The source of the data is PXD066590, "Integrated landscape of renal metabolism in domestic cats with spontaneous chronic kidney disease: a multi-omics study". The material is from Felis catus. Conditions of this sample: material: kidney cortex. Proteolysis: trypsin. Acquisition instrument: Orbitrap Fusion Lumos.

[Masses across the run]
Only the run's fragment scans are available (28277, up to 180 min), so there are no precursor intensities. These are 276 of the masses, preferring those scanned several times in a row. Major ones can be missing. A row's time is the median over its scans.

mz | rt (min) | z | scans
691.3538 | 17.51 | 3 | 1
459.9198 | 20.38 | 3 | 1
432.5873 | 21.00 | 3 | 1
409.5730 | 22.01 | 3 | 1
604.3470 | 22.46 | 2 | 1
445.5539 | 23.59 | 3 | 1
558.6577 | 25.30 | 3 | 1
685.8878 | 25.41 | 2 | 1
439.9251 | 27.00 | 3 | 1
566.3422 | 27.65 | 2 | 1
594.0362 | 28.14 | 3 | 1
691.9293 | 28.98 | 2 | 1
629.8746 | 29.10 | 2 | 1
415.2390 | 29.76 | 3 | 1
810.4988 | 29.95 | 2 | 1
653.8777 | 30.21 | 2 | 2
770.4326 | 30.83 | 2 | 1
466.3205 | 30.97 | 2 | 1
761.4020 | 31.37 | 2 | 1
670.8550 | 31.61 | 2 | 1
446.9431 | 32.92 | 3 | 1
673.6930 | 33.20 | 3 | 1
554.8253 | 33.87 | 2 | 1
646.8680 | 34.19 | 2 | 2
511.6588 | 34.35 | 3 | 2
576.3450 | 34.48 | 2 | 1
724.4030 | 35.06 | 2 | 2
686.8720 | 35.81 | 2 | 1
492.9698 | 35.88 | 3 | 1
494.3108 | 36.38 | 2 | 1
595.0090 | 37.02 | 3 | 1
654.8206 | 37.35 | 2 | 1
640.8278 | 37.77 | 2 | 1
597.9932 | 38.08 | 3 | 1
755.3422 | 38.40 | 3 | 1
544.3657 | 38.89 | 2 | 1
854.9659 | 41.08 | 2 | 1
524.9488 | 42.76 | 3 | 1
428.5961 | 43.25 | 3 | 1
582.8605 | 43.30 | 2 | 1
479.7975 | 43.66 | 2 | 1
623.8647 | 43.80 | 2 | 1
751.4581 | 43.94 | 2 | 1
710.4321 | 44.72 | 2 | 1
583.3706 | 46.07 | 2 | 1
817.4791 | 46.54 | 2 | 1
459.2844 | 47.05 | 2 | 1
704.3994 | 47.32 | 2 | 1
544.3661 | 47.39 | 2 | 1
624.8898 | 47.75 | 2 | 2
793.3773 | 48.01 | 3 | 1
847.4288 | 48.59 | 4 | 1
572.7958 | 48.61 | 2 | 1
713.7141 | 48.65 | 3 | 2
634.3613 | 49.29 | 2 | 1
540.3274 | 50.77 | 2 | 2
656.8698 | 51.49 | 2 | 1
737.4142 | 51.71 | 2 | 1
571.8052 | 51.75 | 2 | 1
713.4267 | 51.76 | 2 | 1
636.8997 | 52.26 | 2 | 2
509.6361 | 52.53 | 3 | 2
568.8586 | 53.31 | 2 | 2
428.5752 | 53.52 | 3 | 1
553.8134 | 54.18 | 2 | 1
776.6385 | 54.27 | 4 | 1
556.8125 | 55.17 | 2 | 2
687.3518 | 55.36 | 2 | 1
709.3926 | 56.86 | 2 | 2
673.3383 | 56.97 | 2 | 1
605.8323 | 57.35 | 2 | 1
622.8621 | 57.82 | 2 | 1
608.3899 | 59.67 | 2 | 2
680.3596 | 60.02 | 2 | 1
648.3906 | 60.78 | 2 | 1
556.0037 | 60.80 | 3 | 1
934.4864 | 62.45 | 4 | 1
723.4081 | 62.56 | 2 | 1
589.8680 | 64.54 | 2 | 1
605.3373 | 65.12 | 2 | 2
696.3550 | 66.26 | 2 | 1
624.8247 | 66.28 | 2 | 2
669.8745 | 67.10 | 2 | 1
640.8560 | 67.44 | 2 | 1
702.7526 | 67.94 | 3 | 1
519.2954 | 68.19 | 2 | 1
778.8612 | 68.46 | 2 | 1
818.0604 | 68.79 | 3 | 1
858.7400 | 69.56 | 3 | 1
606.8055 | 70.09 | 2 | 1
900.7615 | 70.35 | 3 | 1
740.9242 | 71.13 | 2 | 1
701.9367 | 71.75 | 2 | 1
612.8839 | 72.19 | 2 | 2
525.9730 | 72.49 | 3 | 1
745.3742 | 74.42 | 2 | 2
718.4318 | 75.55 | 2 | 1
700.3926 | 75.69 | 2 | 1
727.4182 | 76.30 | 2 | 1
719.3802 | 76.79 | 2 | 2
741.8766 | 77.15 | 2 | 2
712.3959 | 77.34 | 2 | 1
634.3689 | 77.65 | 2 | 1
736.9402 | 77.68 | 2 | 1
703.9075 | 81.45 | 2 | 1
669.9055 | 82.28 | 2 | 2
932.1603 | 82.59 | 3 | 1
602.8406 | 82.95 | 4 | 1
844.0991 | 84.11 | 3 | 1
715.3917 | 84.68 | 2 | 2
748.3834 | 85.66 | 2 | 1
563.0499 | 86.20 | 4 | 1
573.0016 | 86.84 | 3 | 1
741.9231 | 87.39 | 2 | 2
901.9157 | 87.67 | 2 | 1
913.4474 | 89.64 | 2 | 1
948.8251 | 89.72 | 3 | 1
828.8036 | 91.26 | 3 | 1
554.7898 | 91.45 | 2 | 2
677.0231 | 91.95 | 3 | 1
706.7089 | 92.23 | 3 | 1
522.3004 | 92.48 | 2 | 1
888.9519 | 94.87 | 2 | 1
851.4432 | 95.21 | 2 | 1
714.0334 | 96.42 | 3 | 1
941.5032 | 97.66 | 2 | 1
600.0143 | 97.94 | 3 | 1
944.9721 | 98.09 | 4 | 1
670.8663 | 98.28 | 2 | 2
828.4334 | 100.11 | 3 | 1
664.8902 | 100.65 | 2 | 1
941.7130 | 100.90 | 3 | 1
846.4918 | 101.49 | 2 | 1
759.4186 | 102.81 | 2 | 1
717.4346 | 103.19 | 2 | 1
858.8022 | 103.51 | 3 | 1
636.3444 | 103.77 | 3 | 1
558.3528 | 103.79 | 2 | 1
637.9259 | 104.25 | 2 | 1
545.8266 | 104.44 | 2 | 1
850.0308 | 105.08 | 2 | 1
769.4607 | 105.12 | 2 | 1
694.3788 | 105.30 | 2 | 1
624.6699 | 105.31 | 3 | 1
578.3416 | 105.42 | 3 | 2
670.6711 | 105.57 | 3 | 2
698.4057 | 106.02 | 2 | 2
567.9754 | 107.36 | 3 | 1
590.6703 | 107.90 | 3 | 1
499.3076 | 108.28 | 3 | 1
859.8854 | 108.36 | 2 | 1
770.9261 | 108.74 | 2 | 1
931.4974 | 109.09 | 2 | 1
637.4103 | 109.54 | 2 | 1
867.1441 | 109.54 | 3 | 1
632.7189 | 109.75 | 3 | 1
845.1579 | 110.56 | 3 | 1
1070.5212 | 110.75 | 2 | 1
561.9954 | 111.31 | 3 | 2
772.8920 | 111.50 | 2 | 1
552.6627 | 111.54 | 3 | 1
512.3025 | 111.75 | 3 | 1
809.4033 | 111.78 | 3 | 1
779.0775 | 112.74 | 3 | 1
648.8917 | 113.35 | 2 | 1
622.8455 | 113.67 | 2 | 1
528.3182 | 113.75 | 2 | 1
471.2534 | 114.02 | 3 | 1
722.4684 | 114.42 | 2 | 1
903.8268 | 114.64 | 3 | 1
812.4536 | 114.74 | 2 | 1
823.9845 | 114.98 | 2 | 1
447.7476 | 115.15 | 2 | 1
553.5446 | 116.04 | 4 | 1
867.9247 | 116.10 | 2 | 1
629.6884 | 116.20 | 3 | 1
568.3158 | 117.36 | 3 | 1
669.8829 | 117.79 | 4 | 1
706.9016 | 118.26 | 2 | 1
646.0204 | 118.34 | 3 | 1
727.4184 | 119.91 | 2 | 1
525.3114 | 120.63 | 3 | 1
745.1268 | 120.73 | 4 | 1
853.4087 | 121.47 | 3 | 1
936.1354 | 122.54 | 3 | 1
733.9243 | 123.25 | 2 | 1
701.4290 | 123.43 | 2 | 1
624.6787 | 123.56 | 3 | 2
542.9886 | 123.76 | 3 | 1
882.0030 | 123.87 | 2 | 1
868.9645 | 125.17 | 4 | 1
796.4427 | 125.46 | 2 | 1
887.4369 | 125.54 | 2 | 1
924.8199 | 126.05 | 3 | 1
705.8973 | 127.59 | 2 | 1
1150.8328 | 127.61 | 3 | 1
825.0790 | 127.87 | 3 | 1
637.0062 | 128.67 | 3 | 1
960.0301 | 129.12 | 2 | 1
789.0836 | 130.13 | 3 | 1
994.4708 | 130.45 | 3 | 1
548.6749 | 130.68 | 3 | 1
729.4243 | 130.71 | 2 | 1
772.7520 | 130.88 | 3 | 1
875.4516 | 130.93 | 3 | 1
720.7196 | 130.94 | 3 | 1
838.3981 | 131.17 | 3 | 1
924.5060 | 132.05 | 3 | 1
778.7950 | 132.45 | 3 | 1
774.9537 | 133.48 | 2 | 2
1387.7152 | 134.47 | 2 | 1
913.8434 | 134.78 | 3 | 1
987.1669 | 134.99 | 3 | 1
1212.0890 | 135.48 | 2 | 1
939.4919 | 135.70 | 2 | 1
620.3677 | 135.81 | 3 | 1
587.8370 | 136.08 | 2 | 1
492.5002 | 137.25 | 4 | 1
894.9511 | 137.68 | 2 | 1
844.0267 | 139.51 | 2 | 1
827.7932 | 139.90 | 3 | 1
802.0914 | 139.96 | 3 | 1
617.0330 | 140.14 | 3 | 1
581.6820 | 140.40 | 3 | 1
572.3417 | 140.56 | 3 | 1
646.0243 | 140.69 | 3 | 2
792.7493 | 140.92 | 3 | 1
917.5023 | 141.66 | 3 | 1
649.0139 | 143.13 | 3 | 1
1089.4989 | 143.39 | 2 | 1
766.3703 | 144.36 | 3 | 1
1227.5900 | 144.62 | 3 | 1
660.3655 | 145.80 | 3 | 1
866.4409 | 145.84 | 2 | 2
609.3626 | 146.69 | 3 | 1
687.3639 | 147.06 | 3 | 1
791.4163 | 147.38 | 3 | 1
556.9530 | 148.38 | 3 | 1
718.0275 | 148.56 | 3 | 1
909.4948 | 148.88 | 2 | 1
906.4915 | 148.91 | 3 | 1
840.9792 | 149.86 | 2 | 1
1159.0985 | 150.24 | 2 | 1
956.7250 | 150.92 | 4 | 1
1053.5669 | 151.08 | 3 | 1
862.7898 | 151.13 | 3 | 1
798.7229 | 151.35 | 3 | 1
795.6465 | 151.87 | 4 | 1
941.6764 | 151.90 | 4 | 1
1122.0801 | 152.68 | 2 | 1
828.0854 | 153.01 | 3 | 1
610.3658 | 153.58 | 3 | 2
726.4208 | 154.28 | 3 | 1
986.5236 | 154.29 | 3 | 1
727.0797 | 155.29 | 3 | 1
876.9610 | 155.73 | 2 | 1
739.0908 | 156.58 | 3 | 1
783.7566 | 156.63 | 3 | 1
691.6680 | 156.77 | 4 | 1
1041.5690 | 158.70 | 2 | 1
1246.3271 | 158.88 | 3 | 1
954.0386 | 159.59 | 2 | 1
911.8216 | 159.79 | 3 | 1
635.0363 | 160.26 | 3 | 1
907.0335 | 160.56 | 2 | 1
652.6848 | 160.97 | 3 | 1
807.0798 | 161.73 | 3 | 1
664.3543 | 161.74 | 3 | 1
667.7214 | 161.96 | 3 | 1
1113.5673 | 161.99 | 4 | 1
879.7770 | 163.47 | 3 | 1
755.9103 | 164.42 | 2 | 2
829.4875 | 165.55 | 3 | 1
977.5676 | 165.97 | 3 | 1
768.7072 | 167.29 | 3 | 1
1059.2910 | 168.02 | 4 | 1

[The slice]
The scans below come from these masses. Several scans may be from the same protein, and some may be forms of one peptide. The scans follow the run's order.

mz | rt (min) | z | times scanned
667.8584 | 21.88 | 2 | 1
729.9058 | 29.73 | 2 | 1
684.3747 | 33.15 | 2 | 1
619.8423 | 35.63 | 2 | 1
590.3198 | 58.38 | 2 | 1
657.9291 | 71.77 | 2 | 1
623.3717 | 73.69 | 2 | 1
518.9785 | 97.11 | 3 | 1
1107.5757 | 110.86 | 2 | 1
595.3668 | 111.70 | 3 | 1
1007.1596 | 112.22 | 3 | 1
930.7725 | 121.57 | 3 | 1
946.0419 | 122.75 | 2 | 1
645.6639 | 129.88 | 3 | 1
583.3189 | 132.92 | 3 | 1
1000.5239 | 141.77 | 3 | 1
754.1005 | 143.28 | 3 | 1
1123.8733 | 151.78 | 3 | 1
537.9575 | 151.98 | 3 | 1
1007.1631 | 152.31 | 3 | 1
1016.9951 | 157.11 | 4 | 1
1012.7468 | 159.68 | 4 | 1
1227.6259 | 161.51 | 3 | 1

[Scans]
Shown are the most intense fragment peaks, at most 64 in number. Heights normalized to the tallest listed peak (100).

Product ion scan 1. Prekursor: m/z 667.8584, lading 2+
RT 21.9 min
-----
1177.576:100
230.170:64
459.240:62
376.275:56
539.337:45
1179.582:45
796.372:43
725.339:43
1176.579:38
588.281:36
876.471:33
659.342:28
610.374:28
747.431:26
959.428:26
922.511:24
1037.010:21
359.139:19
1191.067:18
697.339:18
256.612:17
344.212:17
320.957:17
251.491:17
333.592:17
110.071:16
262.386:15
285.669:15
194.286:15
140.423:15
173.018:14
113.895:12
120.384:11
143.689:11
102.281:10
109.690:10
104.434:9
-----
Proposed sequence: [TMT6plex]-NDEHAYK[TMT6plex], 99%
From: gamma-butyrobetaine dioxygenase (BBOX1, A0ABI7XT10)
Matched peaks: H immonium (110.071); intact tag (230.170); b1 (344.212); y1 (376.275); b2 (459.240); y2 (539.337); b3 (588.281); y3 (610.374); prec-17^2+ (659.342); b4 (725.339); y4 (747.431); b5 (796.372); y5 (876.471)

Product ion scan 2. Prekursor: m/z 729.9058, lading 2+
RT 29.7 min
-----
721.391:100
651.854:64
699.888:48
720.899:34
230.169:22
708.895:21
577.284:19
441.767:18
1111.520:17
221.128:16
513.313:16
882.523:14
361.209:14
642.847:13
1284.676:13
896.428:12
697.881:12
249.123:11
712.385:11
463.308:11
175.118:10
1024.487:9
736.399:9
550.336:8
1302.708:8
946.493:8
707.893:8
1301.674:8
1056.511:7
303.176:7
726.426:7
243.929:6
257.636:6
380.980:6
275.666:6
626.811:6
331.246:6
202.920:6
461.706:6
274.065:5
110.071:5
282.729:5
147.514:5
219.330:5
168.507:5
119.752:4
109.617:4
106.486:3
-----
Proposed sequence: [TMT6plex]-MTDNVRPLQR, 98%
From: Carbonic anhydrase (CA4, A0ABI7XS31)
Matched peaks: y1 (175.118); intact tag (230.169); y2 (303.176); b1 (361.209); y7^2+ (441.767); y4 (513.313); b3 (577.284); b9^2+ (642.847); prec-18^2+ (720.899); prec-17^2+ (721.391); y7 (882.523); b6 (946.493); b9 (1284.676)

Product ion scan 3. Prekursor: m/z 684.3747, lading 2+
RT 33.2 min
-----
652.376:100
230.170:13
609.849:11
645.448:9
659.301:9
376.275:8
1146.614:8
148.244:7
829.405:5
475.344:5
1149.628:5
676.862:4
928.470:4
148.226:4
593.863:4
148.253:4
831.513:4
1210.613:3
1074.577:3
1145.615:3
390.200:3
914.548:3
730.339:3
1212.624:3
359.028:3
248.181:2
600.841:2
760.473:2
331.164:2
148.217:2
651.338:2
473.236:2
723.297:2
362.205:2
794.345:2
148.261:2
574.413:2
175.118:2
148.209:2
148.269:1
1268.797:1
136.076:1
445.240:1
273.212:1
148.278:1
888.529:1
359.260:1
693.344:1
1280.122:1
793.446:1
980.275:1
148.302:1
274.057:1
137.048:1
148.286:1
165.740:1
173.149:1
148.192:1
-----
Proposed sequence: [TMT6plex]-C[Carbamidomethyl]M[Oxidation]ADAVVK[TMT6plex], 90%
From: MICOS complex subunit MIC10 (A0ABI7ZIM1)
Matched peaks: intact tag (230.170); a1 (362.205); y1 (376.275); b1 (390.200); b2-64 (473.236); y2 (475.344); y3 (574.413); y4 (645.448); prec-64^2+ (652.376); b4-64 (659.301); b4 (723.297); b5-64 (730.339); y5 (760.473); b6-64 (829.405); y6 (831.513); y7-64 (914.548); b7-64 (928.470)

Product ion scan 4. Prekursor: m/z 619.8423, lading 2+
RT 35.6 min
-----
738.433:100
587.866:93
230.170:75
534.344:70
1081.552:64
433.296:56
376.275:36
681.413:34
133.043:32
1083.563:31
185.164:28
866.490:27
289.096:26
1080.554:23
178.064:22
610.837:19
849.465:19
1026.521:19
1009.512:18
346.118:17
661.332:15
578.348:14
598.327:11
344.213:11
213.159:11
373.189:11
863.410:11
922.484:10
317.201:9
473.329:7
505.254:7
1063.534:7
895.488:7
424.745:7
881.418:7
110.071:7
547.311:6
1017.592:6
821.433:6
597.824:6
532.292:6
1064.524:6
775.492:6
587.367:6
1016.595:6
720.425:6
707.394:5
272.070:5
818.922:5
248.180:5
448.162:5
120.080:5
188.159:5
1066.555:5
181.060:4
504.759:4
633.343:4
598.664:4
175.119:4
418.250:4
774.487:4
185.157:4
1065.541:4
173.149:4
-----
Proposed sequence: VIC[Carbamidomethyl]QGFTGK[TMT6plex], 99%
From: Succinate--CoA ligase [ADP/GDP-forming] subunit alpha, mitochondrial (SUCLG1, A0ABI7VZX1)
Matched peaks: F immonium (120.080); C(cam) immonium (133.043); a2 (185.164); b2 (213.159); intact tag (230.170); int(C[Carbamidomethyl]Q) (289.096); int(C[Carbamidomethyl]QG) (346.118); b3 (373.189); y1 (376.275); y6-18^2+ (424.745); y2 (433.296); y7-18^2+ (504.759); y7-17^2+ (505.254); y3 (534.344); prec-18^2+ (610.837); y4 (681.413); y5-18 (720.425); y5 (738.433); y6-17 (849.465); b8 (863.410); y6 (866.490); y7 (1026.521)

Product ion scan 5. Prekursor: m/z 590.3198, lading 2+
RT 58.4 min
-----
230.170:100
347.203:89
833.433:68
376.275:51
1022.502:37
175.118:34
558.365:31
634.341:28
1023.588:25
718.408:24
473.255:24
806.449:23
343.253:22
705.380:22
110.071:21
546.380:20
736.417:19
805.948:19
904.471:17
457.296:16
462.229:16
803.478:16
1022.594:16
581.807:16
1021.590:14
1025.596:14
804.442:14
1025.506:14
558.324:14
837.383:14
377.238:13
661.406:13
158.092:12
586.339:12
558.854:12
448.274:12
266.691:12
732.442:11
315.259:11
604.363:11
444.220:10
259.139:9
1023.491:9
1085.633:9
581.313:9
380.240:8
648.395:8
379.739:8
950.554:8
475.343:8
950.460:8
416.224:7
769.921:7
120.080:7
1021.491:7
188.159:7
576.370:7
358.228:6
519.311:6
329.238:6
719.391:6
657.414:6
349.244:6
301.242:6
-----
Proposed sequence: [TMT6plex]-INFNN[Deamidated]ATR, 95%
From: gamma-butyrobetaine dioxygenase (BBOX1, A0ABI7XT10)
Matched peaks: F immonium (120.080); y1-17 (158.092); y1 (175.118); intact tag (230.170); y2-17 (259.139); a1 (315.259); b1 (343.253); y3 (347.203); y4-18 (444.220); b2 (457.296); y4 (462.229); a3 (576.370); prec-18^2+ (581.313); prec-17^2+ (581.807); b3 (604.363); b4 (718.408); b5 (833.433); y7 (837.383); b6 (904.471)

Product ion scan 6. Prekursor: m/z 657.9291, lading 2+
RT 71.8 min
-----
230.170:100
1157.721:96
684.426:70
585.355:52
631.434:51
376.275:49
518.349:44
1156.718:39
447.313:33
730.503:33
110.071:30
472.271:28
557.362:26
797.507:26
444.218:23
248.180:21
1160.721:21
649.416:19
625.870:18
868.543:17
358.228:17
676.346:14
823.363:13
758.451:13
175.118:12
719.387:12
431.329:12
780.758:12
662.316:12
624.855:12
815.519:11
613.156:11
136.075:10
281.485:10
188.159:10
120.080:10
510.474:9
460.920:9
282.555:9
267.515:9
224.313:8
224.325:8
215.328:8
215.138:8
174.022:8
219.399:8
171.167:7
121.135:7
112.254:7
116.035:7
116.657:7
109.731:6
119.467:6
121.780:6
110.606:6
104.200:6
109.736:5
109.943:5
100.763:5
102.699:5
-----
Proposed sequence: [TMT6plex]-AIGNVIAAK[TMT6plex], 95%
From: Tetratricopeptide repeat domain 23 like (TTC23L, A0ABI7Y5A2)
Matched peaks: intact tag (230.170); y1 (376.275); y2 (447.313); y3 (518.349); a4 (557.362); b4 (585.355); y4 (631.434); prec-17^2+ (649.416); b5 (684.426); y5 (730.503); b6 (797.507); b7 (868.543)

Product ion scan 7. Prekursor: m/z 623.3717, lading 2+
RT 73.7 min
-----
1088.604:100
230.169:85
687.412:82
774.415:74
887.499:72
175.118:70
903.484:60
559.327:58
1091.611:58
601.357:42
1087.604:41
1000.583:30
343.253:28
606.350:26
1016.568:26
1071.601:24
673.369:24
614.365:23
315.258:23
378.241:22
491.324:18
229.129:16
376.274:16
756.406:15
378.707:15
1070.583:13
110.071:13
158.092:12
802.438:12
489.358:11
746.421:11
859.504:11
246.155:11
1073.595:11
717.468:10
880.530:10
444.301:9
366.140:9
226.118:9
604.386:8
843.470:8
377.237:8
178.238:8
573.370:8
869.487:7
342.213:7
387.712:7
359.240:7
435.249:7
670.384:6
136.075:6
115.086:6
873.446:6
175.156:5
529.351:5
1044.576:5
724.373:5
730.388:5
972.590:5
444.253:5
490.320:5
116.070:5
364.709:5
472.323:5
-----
Proposed sequence: [TMT6plex]-LTDNTLIAR, 99%
From: Large ribosomal subunit protein uL30 (RPL7, A0ABI7W764)
Matched peaks: y1-17 (158.092); y1 (175.118); y2-17 (229.129); intact tag (230.169); y2 (246.155); a1 (315.258); y3-17 (342.213); b1 (343.253); y3 (359.240); b2 (444.301); y4 (472.323); b3 (559.327); y5 (573.370); prec-18^2+ (614.365); y6-17 (670.384); b4 (673.369); y6 (687.412); a5 (746.421); b5-18 (756.406); b5 (774.415); y7 (802.438); a6 (859.504); b6-18 (869.487); b6 (887.499); y8 (903.484); a7 (972.590); b7 (1000.583)

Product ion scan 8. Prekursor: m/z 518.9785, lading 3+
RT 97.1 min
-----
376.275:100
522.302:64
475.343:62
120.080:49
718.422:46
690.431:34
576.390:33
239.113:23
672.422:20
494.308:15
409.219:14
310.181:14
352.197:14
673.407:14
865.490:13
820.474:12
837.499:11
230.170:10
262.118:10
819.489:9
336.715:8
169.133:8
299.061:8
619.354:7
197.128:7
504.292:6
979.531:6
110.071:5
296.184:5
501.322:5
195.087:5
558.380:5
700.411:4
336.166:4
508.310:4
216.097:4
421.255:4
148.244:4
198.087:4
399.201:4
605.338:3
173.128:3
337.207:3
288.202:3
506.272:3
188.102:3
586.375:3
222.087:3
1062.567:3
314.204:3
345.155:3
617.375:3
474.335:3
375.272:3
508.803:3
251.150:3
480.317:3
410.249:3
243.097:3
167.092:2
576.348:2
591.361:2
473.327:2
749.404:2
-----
Proposed sequence: THLGLPVFNTVK[TMT6plex], 99%
From: Succinate--CoA ligase [ADP/GDP-forming] subunit alpha, mitochondrial (SUCLG1, A0ABI7VZX1)
Matched peaks: H immonium (110.071); F immonium (120.080); int(PV-28) (169.133); int(NT-28) (188.102); int(PV) (197.128); int(NT-18) (198.087); int(NT) (216.097); intact tag (230.170); b2 (239.113); int(HL) (251.150); int(FN) (262.118); b6^2+ (310.181); y4-18^2+ (336.715); y4-17^2+ (337.207); b3 (352.197); y1 (376.275); b4 (409.219); y5-18^2+ (410.249); int(HLGL) (421.255); y2 (475.343); a5 (494.308); b5-18 (504.292); y7-18^2+ (508.310); y7-17^2+ (508.803); b5 (522.302); y3-18 (558.380); y3 (576.390); a6 (591.361); b6 (619.354); y4-18 (672.422); y4-17 (673.407); y4 (690.431); b7-18 (700.411); b7 (718.422); y5-18 (819.489); y5-17 (820.474); y5 (837.499); b8 (865.490); b9 (979.531); b10-18 (1062.567)

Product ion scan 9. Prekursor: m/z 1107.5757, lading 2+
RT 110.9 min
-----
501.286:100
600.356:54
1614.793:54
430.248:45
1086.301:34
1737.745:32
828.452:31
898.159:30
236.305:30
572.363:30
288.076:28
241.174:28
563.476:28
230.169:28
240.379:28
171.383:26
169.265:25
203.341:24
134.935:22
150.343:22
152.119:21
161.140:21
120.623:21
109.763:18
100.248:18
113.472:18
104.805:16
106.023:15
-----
Proposed sequence: [TMT6plex]-AEAVPLSTSADDTPEVLNR, 60%
From: Phosphatidate cytidylyltransferase (CDS2, A0ABI7XMI4), if the peptide is right
Matched peaks: intact tag (230.169); b2 (430.248); b3 (501.286); a4 (572.363); b4 (600.356); y7 (828.452); y15 (1614.793)

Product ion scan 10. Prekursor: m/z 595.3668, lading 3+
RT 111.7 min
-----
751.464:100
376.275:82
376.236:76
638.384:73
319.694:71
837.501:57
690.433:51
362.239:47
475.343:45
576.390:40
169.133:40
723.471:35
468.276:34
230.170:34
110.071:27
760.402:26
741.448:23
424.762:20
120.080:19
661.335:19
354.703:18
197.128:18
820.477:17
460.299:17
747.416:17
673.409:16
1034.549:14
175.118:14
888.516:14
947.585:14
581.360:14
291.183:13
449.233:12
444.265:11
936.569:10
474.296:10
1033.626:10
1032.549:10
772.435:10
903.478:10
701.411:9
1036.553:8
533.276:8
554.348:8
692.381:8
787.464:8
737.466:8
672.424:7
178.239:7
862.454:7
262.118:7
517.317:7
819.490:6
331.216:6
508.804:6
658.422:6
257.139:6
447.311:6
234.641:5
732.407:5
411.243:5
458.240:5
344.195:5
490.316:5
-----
Compared with scan 8, the neutral mass is about 229.16 Da heavier. Recurring here: scan 8's y1, y2, y3, y4 and y5. Moved by the same mass, divided by the ion's charge: scan 8's b2 to 468.276, b3 to 581.360, b4 to 638.384, b5 to 751.464, b6^2+ to 424.762.
Proposed sequence: [TMT6plex]-THLGLPVFNTVK[TMT6plex], 99%
From: Succinate--CoA ligase [ADP/GDP-forming] subunit alpha, mitochondrial (SUCLG1, A0ABI7VZX1)
Matched peaks: H immonium (110.071); F immonium (120.080); int(PV-28) (169.133); int(PV) (197.128); intact tag (230.170); b2^2+ (234.641); int(FN) (262.118); b3^2+ (291.183); b4^2+ (319.694); b1 (331.216); int(PVF) (344.195); b5^2+ (376.236); y1 (376.275); b6^2+ (424.762); int(PVFN) (458.240); b2 (468.276); b7^2+ (474.296); y2 (475.343); y7-17^2+ (508.804); y7^2+ (517.317); y3 (576.390); b3 (581.360); b4 (638.384); y4-18 (672.424); y4-17 (673.409); y4 (690.433); a5 (723.471); b5 (751.464); y5-18 (819.490); y5-17 (820.477); y5 (837.501); y6 (936.569); b7 (947.585); y7 (1033.626)

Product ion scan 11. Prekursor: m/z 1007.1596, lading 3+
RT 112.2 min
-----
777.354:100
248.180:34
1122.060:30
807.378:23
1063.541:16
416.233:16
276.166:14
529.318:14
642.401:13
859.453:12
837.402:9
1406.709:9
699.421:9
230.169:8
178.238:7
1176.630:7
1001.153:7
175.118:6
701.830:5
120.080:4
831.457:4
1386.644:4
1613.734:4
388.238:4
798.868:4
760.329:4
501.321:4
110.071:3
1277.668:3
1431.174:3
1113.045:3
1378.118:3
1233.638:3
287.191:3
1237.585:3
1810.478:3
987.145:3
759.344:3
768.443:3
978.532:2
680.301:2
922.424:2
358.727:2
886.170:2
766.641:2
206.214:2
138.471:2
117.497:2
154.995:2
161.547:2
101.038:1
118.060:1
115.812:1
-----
Proposed sequence: [TMT6plex]-GELLGC[Carbamidomethyl]FGLTEPNHGSDPGSMETRAR with an M+2 precursor, 90%
From: Glutaryl-CoA dehydrogenase, mitochondrial (GCDH, A0ABI8ART4)
Matched peaks: H immonium (110.071); F immonium (120.080); y1 (175.118); intact tag (230.169); b1 (287.191); a2 (388.238); b2 (416.233); a3 (501.321); b3 (529.318); b4 (642.401); b5 (699.421); a6 (831.457); b6 (859.453); b8 (1063.541); b9 (1176.630); b10 (1277.668); b24^2+ (1386.644); b11 (1406.709)

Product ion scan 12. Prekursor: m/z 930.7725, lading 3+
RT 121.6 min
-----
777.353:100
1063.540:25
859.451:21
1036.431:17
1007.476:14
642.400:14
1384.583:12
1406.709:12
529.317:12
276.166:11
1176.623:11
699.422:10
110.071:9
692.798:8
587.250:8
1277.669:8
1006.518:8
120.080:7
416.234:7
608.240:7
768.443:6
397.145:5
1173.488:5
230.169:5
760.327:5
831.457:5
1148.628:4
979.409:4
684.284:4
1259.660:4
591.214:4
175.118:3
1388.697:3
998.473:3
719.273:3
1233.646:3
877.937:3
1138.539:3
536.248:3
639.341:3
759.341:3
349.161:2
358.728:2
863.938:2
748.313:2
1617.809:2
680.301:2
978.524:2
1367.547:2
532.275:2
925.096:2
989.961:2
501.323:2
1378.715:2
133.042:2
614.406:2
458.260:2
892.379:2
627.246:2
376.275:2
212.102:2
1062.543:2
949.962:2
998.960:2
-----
Proposed sequence: [TMT6plex]-GELLGC[Carbamidomethyl]FGLTEPNHGSDPGSMETR, 99%
From: Glutaryl-CoA dehydrogenase, mitochondrial (GCDH, A0ABI8ART4)
Matched peaks: H immonium (110.071); F immonium (120.080); C(cam) immonium (133.042); y1 (175.118); int(PN) (212.102); intact tag (230.169); y2 (276.166); int(PNH) (349.161); int(HGSD) (397.145); b2 (416.234); a3 (501.323); b3 (529.317); y4 (536.248); y11^2+ (587.250); int(PNHGSD) (608.240); a4 (614.406); b4 (642.400); y6 (680.301); y13-17^2+ (684.284); y13^2+ (692.798); b5 (699.422); y14-18^2+ (748.313); y7-18 (759.341); y7-17 (760.327); y7 (777.353); a6 (831.457); b6 (859.451); b14^2+ (877.937); y8 (892.379); prec-17^3+ (925.096); b16^2+ (949.962); a7 (978.524); y9 (979.409); b17-18^2+ (998.473); b17-17^2+ (998.960); b7 (1006.518); b17^2+ (1007.476); y10 (1036.431); b8 (1063.540); a9 (1148.628); y11 (1173.488); b9 (1176.623); b10-18 (1259.660); b10 (1277.669); y13-17 (1367.547); a11 (1378.715); y13 (1384.583); b11-18 (1388.697); b11 (1406.709); b13 (1617.809)

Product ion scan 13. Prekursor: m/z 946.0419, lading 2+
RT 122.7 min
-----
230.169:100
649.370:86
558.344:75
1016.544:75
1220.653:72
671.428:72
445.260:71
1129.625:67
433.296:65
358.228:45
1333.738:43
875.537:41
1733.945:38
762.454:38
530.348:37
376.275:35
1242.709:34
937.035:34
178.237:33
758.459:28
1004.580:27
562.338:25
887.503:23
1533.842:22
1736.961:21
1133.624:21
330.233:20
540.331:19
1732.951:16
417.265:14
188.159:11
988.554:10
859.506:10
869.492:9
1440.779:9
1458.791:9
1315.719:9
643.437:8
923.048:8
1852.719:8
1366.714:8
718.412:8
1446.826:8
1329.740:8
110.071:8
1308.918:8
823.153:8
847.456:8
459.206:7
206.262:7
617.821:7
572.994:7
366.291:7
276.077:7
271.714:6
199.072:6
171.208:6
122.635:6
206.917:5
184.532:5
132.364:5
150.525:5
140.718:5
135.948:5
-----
Proposed sequence: [TMT6plex]-QSIISEELISEGK[TMT6plex], 99%
From: Nudix hydrolase domain-containing protein (NUDT5, A0ABI7Z1V7)
Matched peaks: intact tag (230.169); a1 (330.233); b1 (358.228); y1 (376.275); a2 (417.265); y2 (433.296); b2 (445.260); int(ISEE) (459.206); a3 (530.348); b3-18 (540.331); b3 (558.344); y3 (562.338); a4 (643.437); y4 (649.370); b4 (671.428); b5 (758.459); y5 (762.454); a6 (859.506); b6-18 (869.492); y6 (875.537); b6 (887.503); prec-18^2+ (937.035); a7 (988.554); y7 (1004.580); b7 (1016.544); b8 (1129.625); y8 (1133.624); y9 (1220.653); b9 (1242.709); y10-18 (1315.719); b10 (1329.740); y10 (1333.738); b11-18 (1440.779); y11 (1446.826); b11 (1458.791); y12 (1533.842)

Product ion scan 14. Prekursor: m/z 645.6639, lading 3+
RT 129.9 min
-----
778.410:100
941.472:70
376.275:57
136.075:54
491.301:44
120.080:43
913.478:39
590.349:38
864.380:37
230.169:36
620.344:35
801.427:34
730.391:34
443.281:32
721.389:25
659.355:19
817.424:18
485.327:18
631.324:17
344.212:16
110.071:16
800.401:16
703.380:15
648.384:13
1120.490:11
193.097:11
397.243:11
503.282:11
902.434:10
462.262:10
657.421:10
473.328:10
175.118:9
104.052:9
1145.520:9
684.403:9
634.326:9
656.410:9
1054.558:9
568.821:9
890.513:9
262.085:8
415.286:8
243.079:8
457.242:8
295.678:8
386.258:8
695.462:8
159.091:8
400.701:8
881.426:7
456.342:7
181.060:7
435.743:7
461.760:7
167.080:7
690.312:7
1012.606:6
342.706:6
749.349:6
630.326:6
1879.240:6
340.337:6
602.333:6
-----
Proposed sequence: [TMT6plex]-NVFMGYLNM[Oxidation]EDK[TMT6plex], 99%
From: Long-chain-fatty-acid--CoA ligase ACSBG1 (ACSBG1, A0ABI7Z3X1)
Matched peaks: M immonium (104.052); F immonium (120.080); Y immonium (136.075); intact tag (230.169); int(NM[Oxidation]) (262.085); b1 (344.212); y1 (376.275); a2 (415.286); b2 (443.281); y2 (491.301); b3 (590.349); y3-18 (602.333); y3 (620.344); b4-18 (703.380); b4 (721.389); b5 (778.410); y5-64 (817.424); y5 (881.426); a6 (913.478); b6 (941.472); b7 (1054.558)

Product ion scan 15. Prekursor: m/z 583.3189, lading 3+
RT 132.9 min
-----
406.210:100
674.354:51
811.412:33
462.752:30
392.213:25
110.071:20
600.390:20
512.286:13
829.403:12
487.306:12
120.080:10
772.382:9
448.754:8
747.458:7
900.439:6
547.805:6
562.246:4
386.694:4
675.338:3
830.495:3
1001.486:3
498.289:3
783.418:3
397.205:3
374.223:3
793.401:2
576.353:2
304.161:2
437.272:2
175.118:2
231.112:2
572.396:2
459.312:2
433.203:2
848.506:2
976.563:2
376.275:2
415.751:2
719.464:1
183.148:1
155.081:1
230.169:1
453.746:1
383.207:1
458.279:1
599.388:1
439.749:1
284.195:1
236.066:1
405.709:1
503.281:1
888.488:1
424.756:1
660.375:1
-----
Proposed sequence: [TMT6plex]-GSLLFTAGPLEEER, 99%
From: Biliverdin reductase catalytic domain-containing protein (A0ABI7VQR8)
Matched peaks: F immonium (120.080); y1 (175.118); intact tag (230.169); y2 (304.161); b2 (374.223); y6^2+ (386.694); int(GPLE) (397.205); y3 (433.203); a3 (459.312); b3 (487.306); y4 (562.246); a4 (572.396); b4 (600.390); a5 (719.464); b5 (747.458); y6 (772.382); y7 (829.403); b6-18 (830.495); b6 (848.506); y8 (900.439); b8 (976.563); y9 (1001.486)

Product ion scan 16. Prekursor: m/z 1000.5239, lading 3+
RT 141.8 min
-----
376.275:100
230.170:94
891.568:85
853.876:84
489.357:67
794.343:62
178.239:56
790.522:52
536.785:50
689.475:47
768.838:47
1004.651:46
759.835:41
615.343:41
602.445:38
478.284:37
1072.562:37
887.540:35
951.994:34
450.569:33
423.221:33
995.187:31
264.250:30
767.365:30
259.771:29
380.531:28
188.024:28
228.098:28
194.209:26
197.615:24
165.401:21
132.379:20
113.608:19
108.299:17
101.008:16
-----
Proposed sequence: [TMT6plex]-TFHETLNC[Carbamidomethyl]C[Carbamidomethyl]GSSTLSALTTSILK[TMT6plex], 99%
From: Tetraspanin (CD81, A0ABI7W5T5)
Matched peaks: intact tag (230.170); y1 (376.275); b5^2+ (423.221); b2 (478.284); y2 (489.357); b7^2+ (536.785); y3 (602.445); b3 (615.343); y4 (689.475); b11-18^2+ (759.835); b11^2+ (768.838); y5 (790.522); b13-18^2+ (853.876); y6 (891.568); y7 (1004.651); b7 (1072.562)

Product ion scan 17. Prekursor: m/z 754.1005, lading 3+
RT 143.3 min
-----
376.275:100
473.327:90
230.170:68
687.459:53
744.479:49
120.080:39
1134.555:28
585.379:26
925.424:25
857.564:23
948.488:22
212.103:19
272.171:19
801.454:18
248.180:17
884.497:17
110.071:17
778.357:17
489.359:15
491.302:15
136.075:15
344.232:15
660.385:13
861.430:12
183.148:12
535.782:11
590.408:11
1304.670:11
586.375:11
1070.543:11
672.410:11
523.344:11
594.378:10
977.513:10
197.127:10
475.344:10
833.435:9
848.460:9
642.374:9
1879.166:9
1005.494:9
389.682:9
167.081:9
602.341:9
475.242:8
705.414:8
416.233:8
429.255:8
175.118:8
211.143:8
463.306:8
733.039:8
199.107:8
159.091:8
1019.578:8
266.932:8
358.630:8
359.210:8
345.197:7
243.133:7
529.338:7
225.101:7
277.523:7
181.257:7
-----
Proposed sequence: [TMT6plex]-EIISEM[Oxidation]GELGVLGPTIK[TMT6plex], 99%
From: Glutaryl-CoA dehydrogenase, mitochondrial (GCDH, A0ABI8ART4)
Matched peaks: intact tag (230.170); y4^2+ (344.232); b1 (359.210); y1 (376.275); y2 (489.359); b3 (585.379); y3 (590.408); b4 (672.410); y4 (687.459); y5 (744.479); b5 (801.454); y6 (857.564); b6-64 (884.497); b6 (948.488); b8 (1134.555)

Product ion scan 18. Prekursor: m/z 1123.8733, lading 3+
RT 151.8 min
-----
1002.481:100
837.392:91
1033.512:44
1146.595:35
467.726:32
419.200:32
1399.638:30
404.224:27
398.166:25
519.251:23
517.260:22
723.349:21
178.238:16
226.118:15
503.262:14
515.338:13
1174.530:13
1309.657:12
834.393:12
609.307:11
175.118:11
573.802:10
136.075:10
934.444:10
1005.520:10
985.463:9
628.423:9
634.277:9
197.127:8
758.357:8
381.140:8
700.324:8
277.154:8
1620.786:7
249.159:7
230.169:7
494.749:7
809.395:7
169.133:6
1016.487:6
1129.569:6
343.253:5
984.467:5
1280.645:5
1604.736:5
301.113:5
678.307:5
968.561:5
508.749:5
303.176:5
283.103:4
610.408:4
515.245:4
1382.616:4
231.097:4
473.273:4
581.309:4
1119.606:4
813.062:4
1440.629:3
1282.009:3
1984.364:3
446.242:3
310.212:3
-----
Proposed sequence: [TMT6plex]-DTYNNPVIYITENGFPQGDPASLDDTQR, 99%
From: Glucosylceramidase beta 3 (gene/pseudogene) (GBA3, A0ABI7ZGT9)
Matched peaks: Y immonium (136.075); int(PV-28) (169.133); y1 (175.118); int(PV) (197.127); int(PQ) (226.118); intact tag (230.169); int(TE) (231.097); int(IY-28) (249.159); int(IY) (277.154); int(ENG-18) (283.103); int(ENG) (301.113); y2 (303.176); int(PVI) (310.212); int(PQGD) (398.166); y3 (404.224); b2 (446.242); int(PVIY) (473.273); y4 (519.251); a3 (581.309); b3 (609.307); y5 (634.277); y13^2+ (700.324); b4 (723.349); a5 (809.395); y7 (834.393); b5 (837.392); b6 (934.444); y9-18 (984.467); y9-17 (985.463); y9 (1002.481); a7 (1005.520); b7-17 (1016.487); b7 (1033.512); b8-17 (1129.569); b8 (1146.595); y11 (1174.530); b9 (1309.657); y13-17 (1382.616); y13 (1399.638)

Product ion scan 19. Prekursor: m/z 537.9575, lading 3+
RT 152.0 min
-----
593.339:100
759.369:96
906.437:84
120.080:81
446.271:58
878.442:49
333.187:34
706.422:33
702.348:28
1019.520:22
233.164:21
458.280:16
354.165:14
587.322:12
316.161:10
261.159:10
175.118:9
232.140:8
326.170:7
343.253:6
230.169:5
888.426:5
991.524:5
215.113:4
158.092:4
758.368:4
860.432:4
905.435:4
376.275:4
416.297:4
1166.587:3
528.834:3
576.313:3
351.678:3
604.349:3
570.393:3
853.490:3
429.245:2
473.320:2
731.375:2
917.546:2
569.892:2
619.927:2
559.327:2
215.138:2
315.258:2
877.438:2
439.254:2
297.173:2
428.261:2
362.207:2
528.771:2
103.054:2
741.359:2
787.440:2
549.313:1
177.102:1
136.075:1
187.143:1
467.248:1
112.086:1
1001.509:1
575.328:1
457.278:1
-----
Proposed sequence: [TMT6plex]-LDEDGFLFITGR, 99%
From: Long-chain-fatty-acid--CoA ligase ACSBG1 (ACSBG1, A0ABI7Z3X1)
Matched peaks: R-17 immonium (112.086); F immonium (120.080); y1-17 (158.092); y1 (175.118); int(IT-28) (187.143); y2-17 (215.113); int(IT) (215.138); intact tag (230.169); y2 (232.140); int(FL-28) (233.164); int(FL) (261.159); y5^2+ (297.173); a1 (315.258); y3-17 (316.161); y3 (333.187); b1 (343.253); int(FIT) (362.207); y4-18 (428.261); y4-17 (429.245); y4 (446.271); b2 (458.280); a3 (559.327); y5-18 (575.328); y5-17 (576.313); b3 (587.322); y5 (593.339); b4 (702.348); y6 (706.422); a5 (731.375); b5-18 (741.359); b5 (759.369); y7 (853.490); a6 (878.442); b6-18 (888.426); b6 (906.437); a7 (991.524); b7-18 (1001.509); b7 (1019.520); b8 (1166.587)

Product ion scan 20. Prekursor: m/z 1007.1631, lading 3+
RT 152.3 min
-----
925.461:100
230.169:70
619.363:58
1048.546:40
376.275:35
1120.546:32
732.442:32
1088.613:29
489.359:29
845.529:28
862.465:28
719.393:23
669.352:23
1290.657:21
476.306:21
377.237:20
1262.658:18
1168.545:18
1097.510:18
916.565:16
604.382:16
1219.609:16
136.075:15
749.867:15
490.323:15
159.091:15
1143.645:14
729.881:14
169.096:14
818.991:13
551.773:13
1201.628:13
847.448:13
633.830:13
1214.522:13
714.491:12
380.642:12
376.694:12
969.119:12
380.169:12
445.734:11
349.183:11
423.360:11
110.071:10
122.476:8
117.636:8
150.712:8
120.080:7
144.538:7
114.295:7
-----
Proposed sequence: [TMT6plex]-VFQN[Deamidated]QTGDVAC[Carbamidomethyl]GSYTLWEEDLK[TMT6plex], 85% or [TMT6plex]-VFQ[Deamidated]NQTGDVAC[Carbamidomethyl]GSYTLWEEDLK[TMT6plex], 10%
The fragments leave the site open.
From: Glucosylceramidase beta 3 (gene/pseudogene) (GBA3, A0ABI7ZGT9)
Matched peaks (best match): F immonium (120.080); Y immonium (136.075); W immonium (159.091); intact tag (230.169); y1 (376.275); b2 (476.306); y2 (489.359); y3 (604.382); b4 (719.393); b5 (847.448); y5 (862.465); y6 (1048.546); b8 (1120.546); b9 (1219.609); a10 (1262.658); b10 (1290.657)

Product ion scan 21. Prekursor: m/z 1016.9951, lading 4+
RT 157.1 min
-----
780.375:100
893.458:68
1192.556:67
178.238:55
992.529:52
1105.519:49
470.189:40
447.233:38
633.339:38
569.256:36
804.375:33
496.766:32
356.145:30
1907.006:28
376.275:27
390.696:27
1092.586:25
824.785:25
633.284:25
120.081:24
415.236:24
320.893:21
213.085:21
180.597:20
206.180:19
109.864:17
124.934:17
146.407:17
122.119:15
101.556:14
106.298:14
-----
Proposed sequence: [TMT6plex]-ASSTGM[Oxidation]IVMDGVEVPEENVLPDVSGLSGPFGC[Carbamidomethyl]LNNAR with an M+1 precursor, 55%
From: Glutaryl-CoA dehydrogenase, mitochondrial (GCDH, A0ABI8ART4), if the peptide is right
Matched peaks: F immonium (120.081); int(PD) (213.085); int(PEE) (356.145); int(PEEN) (470.189); int(PEENV) (569.256); b5 (633.339); b6 (780.375); y7 (804.375); b7 (893.458); b8 (992.529); y10 (1105.519); y11 (1192.556)

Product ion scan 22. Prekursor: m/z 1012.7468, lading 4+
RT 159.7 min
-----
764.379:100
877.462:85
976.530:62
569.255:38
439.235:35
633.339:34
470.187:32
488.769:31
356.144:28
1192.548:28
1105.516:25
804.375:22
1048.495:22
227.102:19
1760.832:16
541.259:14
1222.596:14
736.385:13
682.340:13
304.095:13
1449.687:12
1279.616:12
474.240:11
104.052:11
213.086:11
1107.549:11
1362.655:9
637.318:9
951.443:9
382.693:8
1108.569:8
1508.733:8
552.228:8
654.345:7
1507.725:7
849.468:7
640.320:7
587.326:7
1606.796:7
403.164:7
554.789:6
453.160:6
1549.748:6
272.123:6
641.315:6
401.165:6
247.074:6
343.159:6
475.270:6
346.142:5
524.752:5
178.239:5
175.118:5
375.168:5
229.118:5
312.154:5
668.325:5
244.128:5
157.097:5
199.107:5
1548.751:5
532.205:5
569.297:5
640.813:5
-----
Proposed sequence: [TMT6plex]-ASSTGMIVMDGVEVPEENVLPDVSGLSGPFGC[Carbamidomethyl]LNNAR, 99%
From: Glutaryl-CoA dehydrogenase, mitochondrial (GCDH, A0ABI8ART4)
Matched peaks: M immonium (104.052); int(GV) (157.097); y1 (175.118); int(PE-28) (199.107); int(PD) (213.086); int(PE) (227.102); int(VE) (229.118); int(VSG) (244.128); int(MD) (247.074); int(DGV) (272.123); int(MDG) (304.095); int(PDV) (312.154); int(ENV) (343.159); int(VMD) (346.142); int(PEE) (356.144); int(DGVE) (401.165); int(VMDG) (403.164); int(PEEN) (470.187); y4 (474.240); b3 (475.270); y9^2+ (524.752); int(PEENV) (569.255); y5 (587.326); b5 (633.339); int(PEENVL) (682.340); a6 (736.385); b6 (764.379); y7 (804.375); a7 (849.468); b7 (877.462); y8 (951.443); b8 (976.530); y9 (1048.495); y10 (1105.516); y11 (1192.548); b10 (1222.596); b11 (1279.616); y13 (1362.655); y14 (1449.687); b13 (1507.725); b13 M+1 (1508.733); y15 (1548.751); y15 M+1 (1549.748); b14 (1606.796); y17 (1760.832)

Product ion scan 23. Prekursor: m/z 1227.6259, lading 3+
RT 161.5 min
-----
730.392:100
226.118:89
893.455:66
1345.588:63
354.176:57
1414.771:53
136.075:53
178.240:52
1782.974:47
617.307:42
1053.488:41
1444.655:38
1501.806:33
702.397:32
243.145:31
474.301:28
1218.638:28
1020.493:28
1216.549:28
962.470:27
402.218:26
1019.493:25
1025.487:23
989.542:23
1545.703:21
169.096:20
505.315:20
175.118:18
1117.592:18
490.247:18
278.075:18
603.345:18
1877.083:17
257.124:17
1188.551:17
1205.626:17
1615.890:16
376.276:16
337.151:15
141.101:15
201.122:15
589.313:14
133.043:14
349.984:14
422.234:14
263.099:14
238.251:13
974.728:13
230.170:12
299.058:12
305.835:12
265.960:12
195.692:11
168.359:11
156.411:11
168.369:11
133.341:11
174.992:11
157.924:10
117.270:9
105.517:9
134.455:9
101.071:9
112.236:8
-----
Proposed sequence: [TMT6plex]-GDSQLYC[Carbamidomethyl]YEVTPQQPALSPVTQC[Carbamidomethyl]LLESVLR, 99%
From: Coronin (LOC101093982, A0ABI7WHQ9)
Matched peaks: Q immonium (101.071); C(cam) immonium (133.043); Y immonium (136.075); int(PA-28) (141.101); int(PA) (169.096); y1 (175.118); int(VT) (201.122); int(PQ) (226.118); intact tag (230.170); int(QQ) (257.124); int(PQQ) (354.176); b2 (402.218); y4 (474.301); a4 (589.313); y5 (603.345); b4 (617.307); a5 (702.397); b5 (730.392); b6 (893.455); y8 (989.542); a7 (1025.487); b7 (1053.488); y9 (1117.592); a8 (1188.551); b8 (1216.549); y10 (1218.638); b9 (1345.588); y12 (1414.771); b10 (1444.655); y13 (1501.806); b11 (1545.703); y16 (1782.974)

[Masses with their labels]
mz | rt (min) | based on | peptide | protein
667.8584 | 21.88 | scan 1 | [TMT6plex]-NDEHAYK[TMT6plex] | BBOX1
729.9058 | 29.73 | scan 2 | [TMT6plex]-MTDNVRPLQR | CA4
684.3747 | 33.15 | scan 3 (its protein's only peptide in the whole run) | [TMT6plex]-C[Carbamidomethyl]M[Oxidation]ADAVVK[TMT6plex] | MICOS complex subunit MIC10 (A0ABI7ZIM1) (rests on one peptide)
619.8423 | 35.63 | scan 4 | VIC[Carbamidomethyl]QGFTGK[TMT6plex] | SUCLG1
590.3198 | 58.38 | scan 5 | [TMT6plex]-INFNN[Deamidated]ATR | BBOX1
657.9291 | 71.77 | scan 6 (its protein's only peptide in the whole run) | [TMT6plex]-AIGNVIAAK[TMT6plex] | TTC23L (rests on one peptide)
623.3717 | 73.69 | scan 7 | [TMT6plex]-LTDNTLIAR | RPL7
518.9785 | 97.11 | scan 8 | THLGLPVFNTVK[TMT6plex] | SUCLG1
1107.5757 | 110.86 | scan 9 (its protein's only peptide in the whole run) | [TMT6plex]-AEAVPLSTSADDTPEVLNR (uncertain) | CDS2, if the peptide is right (rests on one peptide)
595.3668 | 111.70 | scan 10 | [TMT6plex]-THLGLPVFNTVK[TMT6plex] | SUCLG1
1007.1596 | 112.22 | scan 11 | [TMT6plex]-GELLGC[Carbamidomethyl]FGLTEPNHGSDPGSMETRAR with an M+2 precursor | GCDH
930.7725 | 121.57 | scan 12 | [TMT6plex]-GELLGC[Carbamidomethyl]FGLTEPNHGSDPGSMETR | GCDH
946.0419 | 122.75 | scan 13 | [TMT6plex]-QSIISEELISEGK[TMT6plex] | NUDT5
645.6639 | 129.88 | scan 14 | [TMT6plex]-NVFMGYLNM[Oxidation]EDK[TMT6plex] | ACSBG1
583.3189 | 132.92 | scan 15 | [TMT6plex]-GSLLFTAGPLEEER | Biliverdin reductase catalytic domain-containing protein (A0ABI7VQR8)
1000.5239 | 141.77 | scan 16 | [TMT6plex]-TFHETLNC[Carbamidomethyl]C[Carbamidomethyl]GSSTLSALTTSILK[TMT6plex] | CD81
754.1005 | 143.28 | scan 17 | [TMT6plex]-EIISEM[Oxidation]GELGVLGPTIK[TMT6plex] | GCDH
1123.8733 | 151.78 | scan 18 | [TMT6plex]-DTYNNPVIYITENGFPQGDPASLDDTQR | GBA3
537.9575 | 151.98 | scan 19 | [TMT6plex]-LDEDGFLFITGR | ACSBG1
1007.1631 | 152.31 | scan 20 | [TMT6plex]-VFQN[Deamidated]QTGDVAC[Carbamidomethyl]GSYTLWEEDLK[TMT6plex] (site uncertain) | GBA3
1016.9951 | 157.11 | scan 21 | [TMT6plex]-ASSTGM[Oxidation]IVMDGVEVPEENVLPDVSGLSGPFGC[Carbamidomethyl]LNNAR with an M+1 precursor (uncertain) | GCDH, if the peptide is right
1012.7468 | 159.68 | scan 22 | [TMT6plex]-ASSTGMIVMDGVEVPEENVLPDVSGLSGPFGC[Carbamidomethyl]LNNAR | GCDH
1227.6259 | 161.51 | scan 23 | [TMT6plex]-GDSQLYC[Carbamidomethyl]YEVTPQQPALSPVTQC[Carbamidomethyl]LLESVLR | Coronin (A0ABI7WHQ9)

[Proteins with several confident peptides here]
- Scans 1 and 5: 2 peptides of gamma-butyrobetaine dioxygenase (BBOX1, A0ABI7XT10). These scans cover residues 133-139 and 289-296 of its 387 residues.
- Scans 4, 8 and 10: 2 peptides of Succinate--CoA ligase [ADP/GDP-forming] subunit alpha, mitochondrial (SUCLG1, A0ABI7VZX1). These scans cover residues 58-66 and 94-105 of its 371 residues.
- Scans 11, 12, 17 and 22: 4 peptides of Glutaryl-CoA dehydrogenase, mitochondrial (GCDH, A0ABI8ART4). These scans cover residues 95-111, 171-196 and 258-294 of its 438 residues. Scan 21 may belong here too.
- Scans 14 and 19: 2 peptides of Long-chain-fatty-acid--CoA ligase ACSBG1 (ACSBG1, A0ABI7Z3X1). These scans cover residues 592-603 and 622-633 of its 792 residues.
- Scans 18 and 20: 2 peptides of Glucosylceramidase beta 3 (gene/pseudogene) (GBA3, A0ABI7ZGT9). These scans cover residues 43-64 and 362-389 of its 469 residues.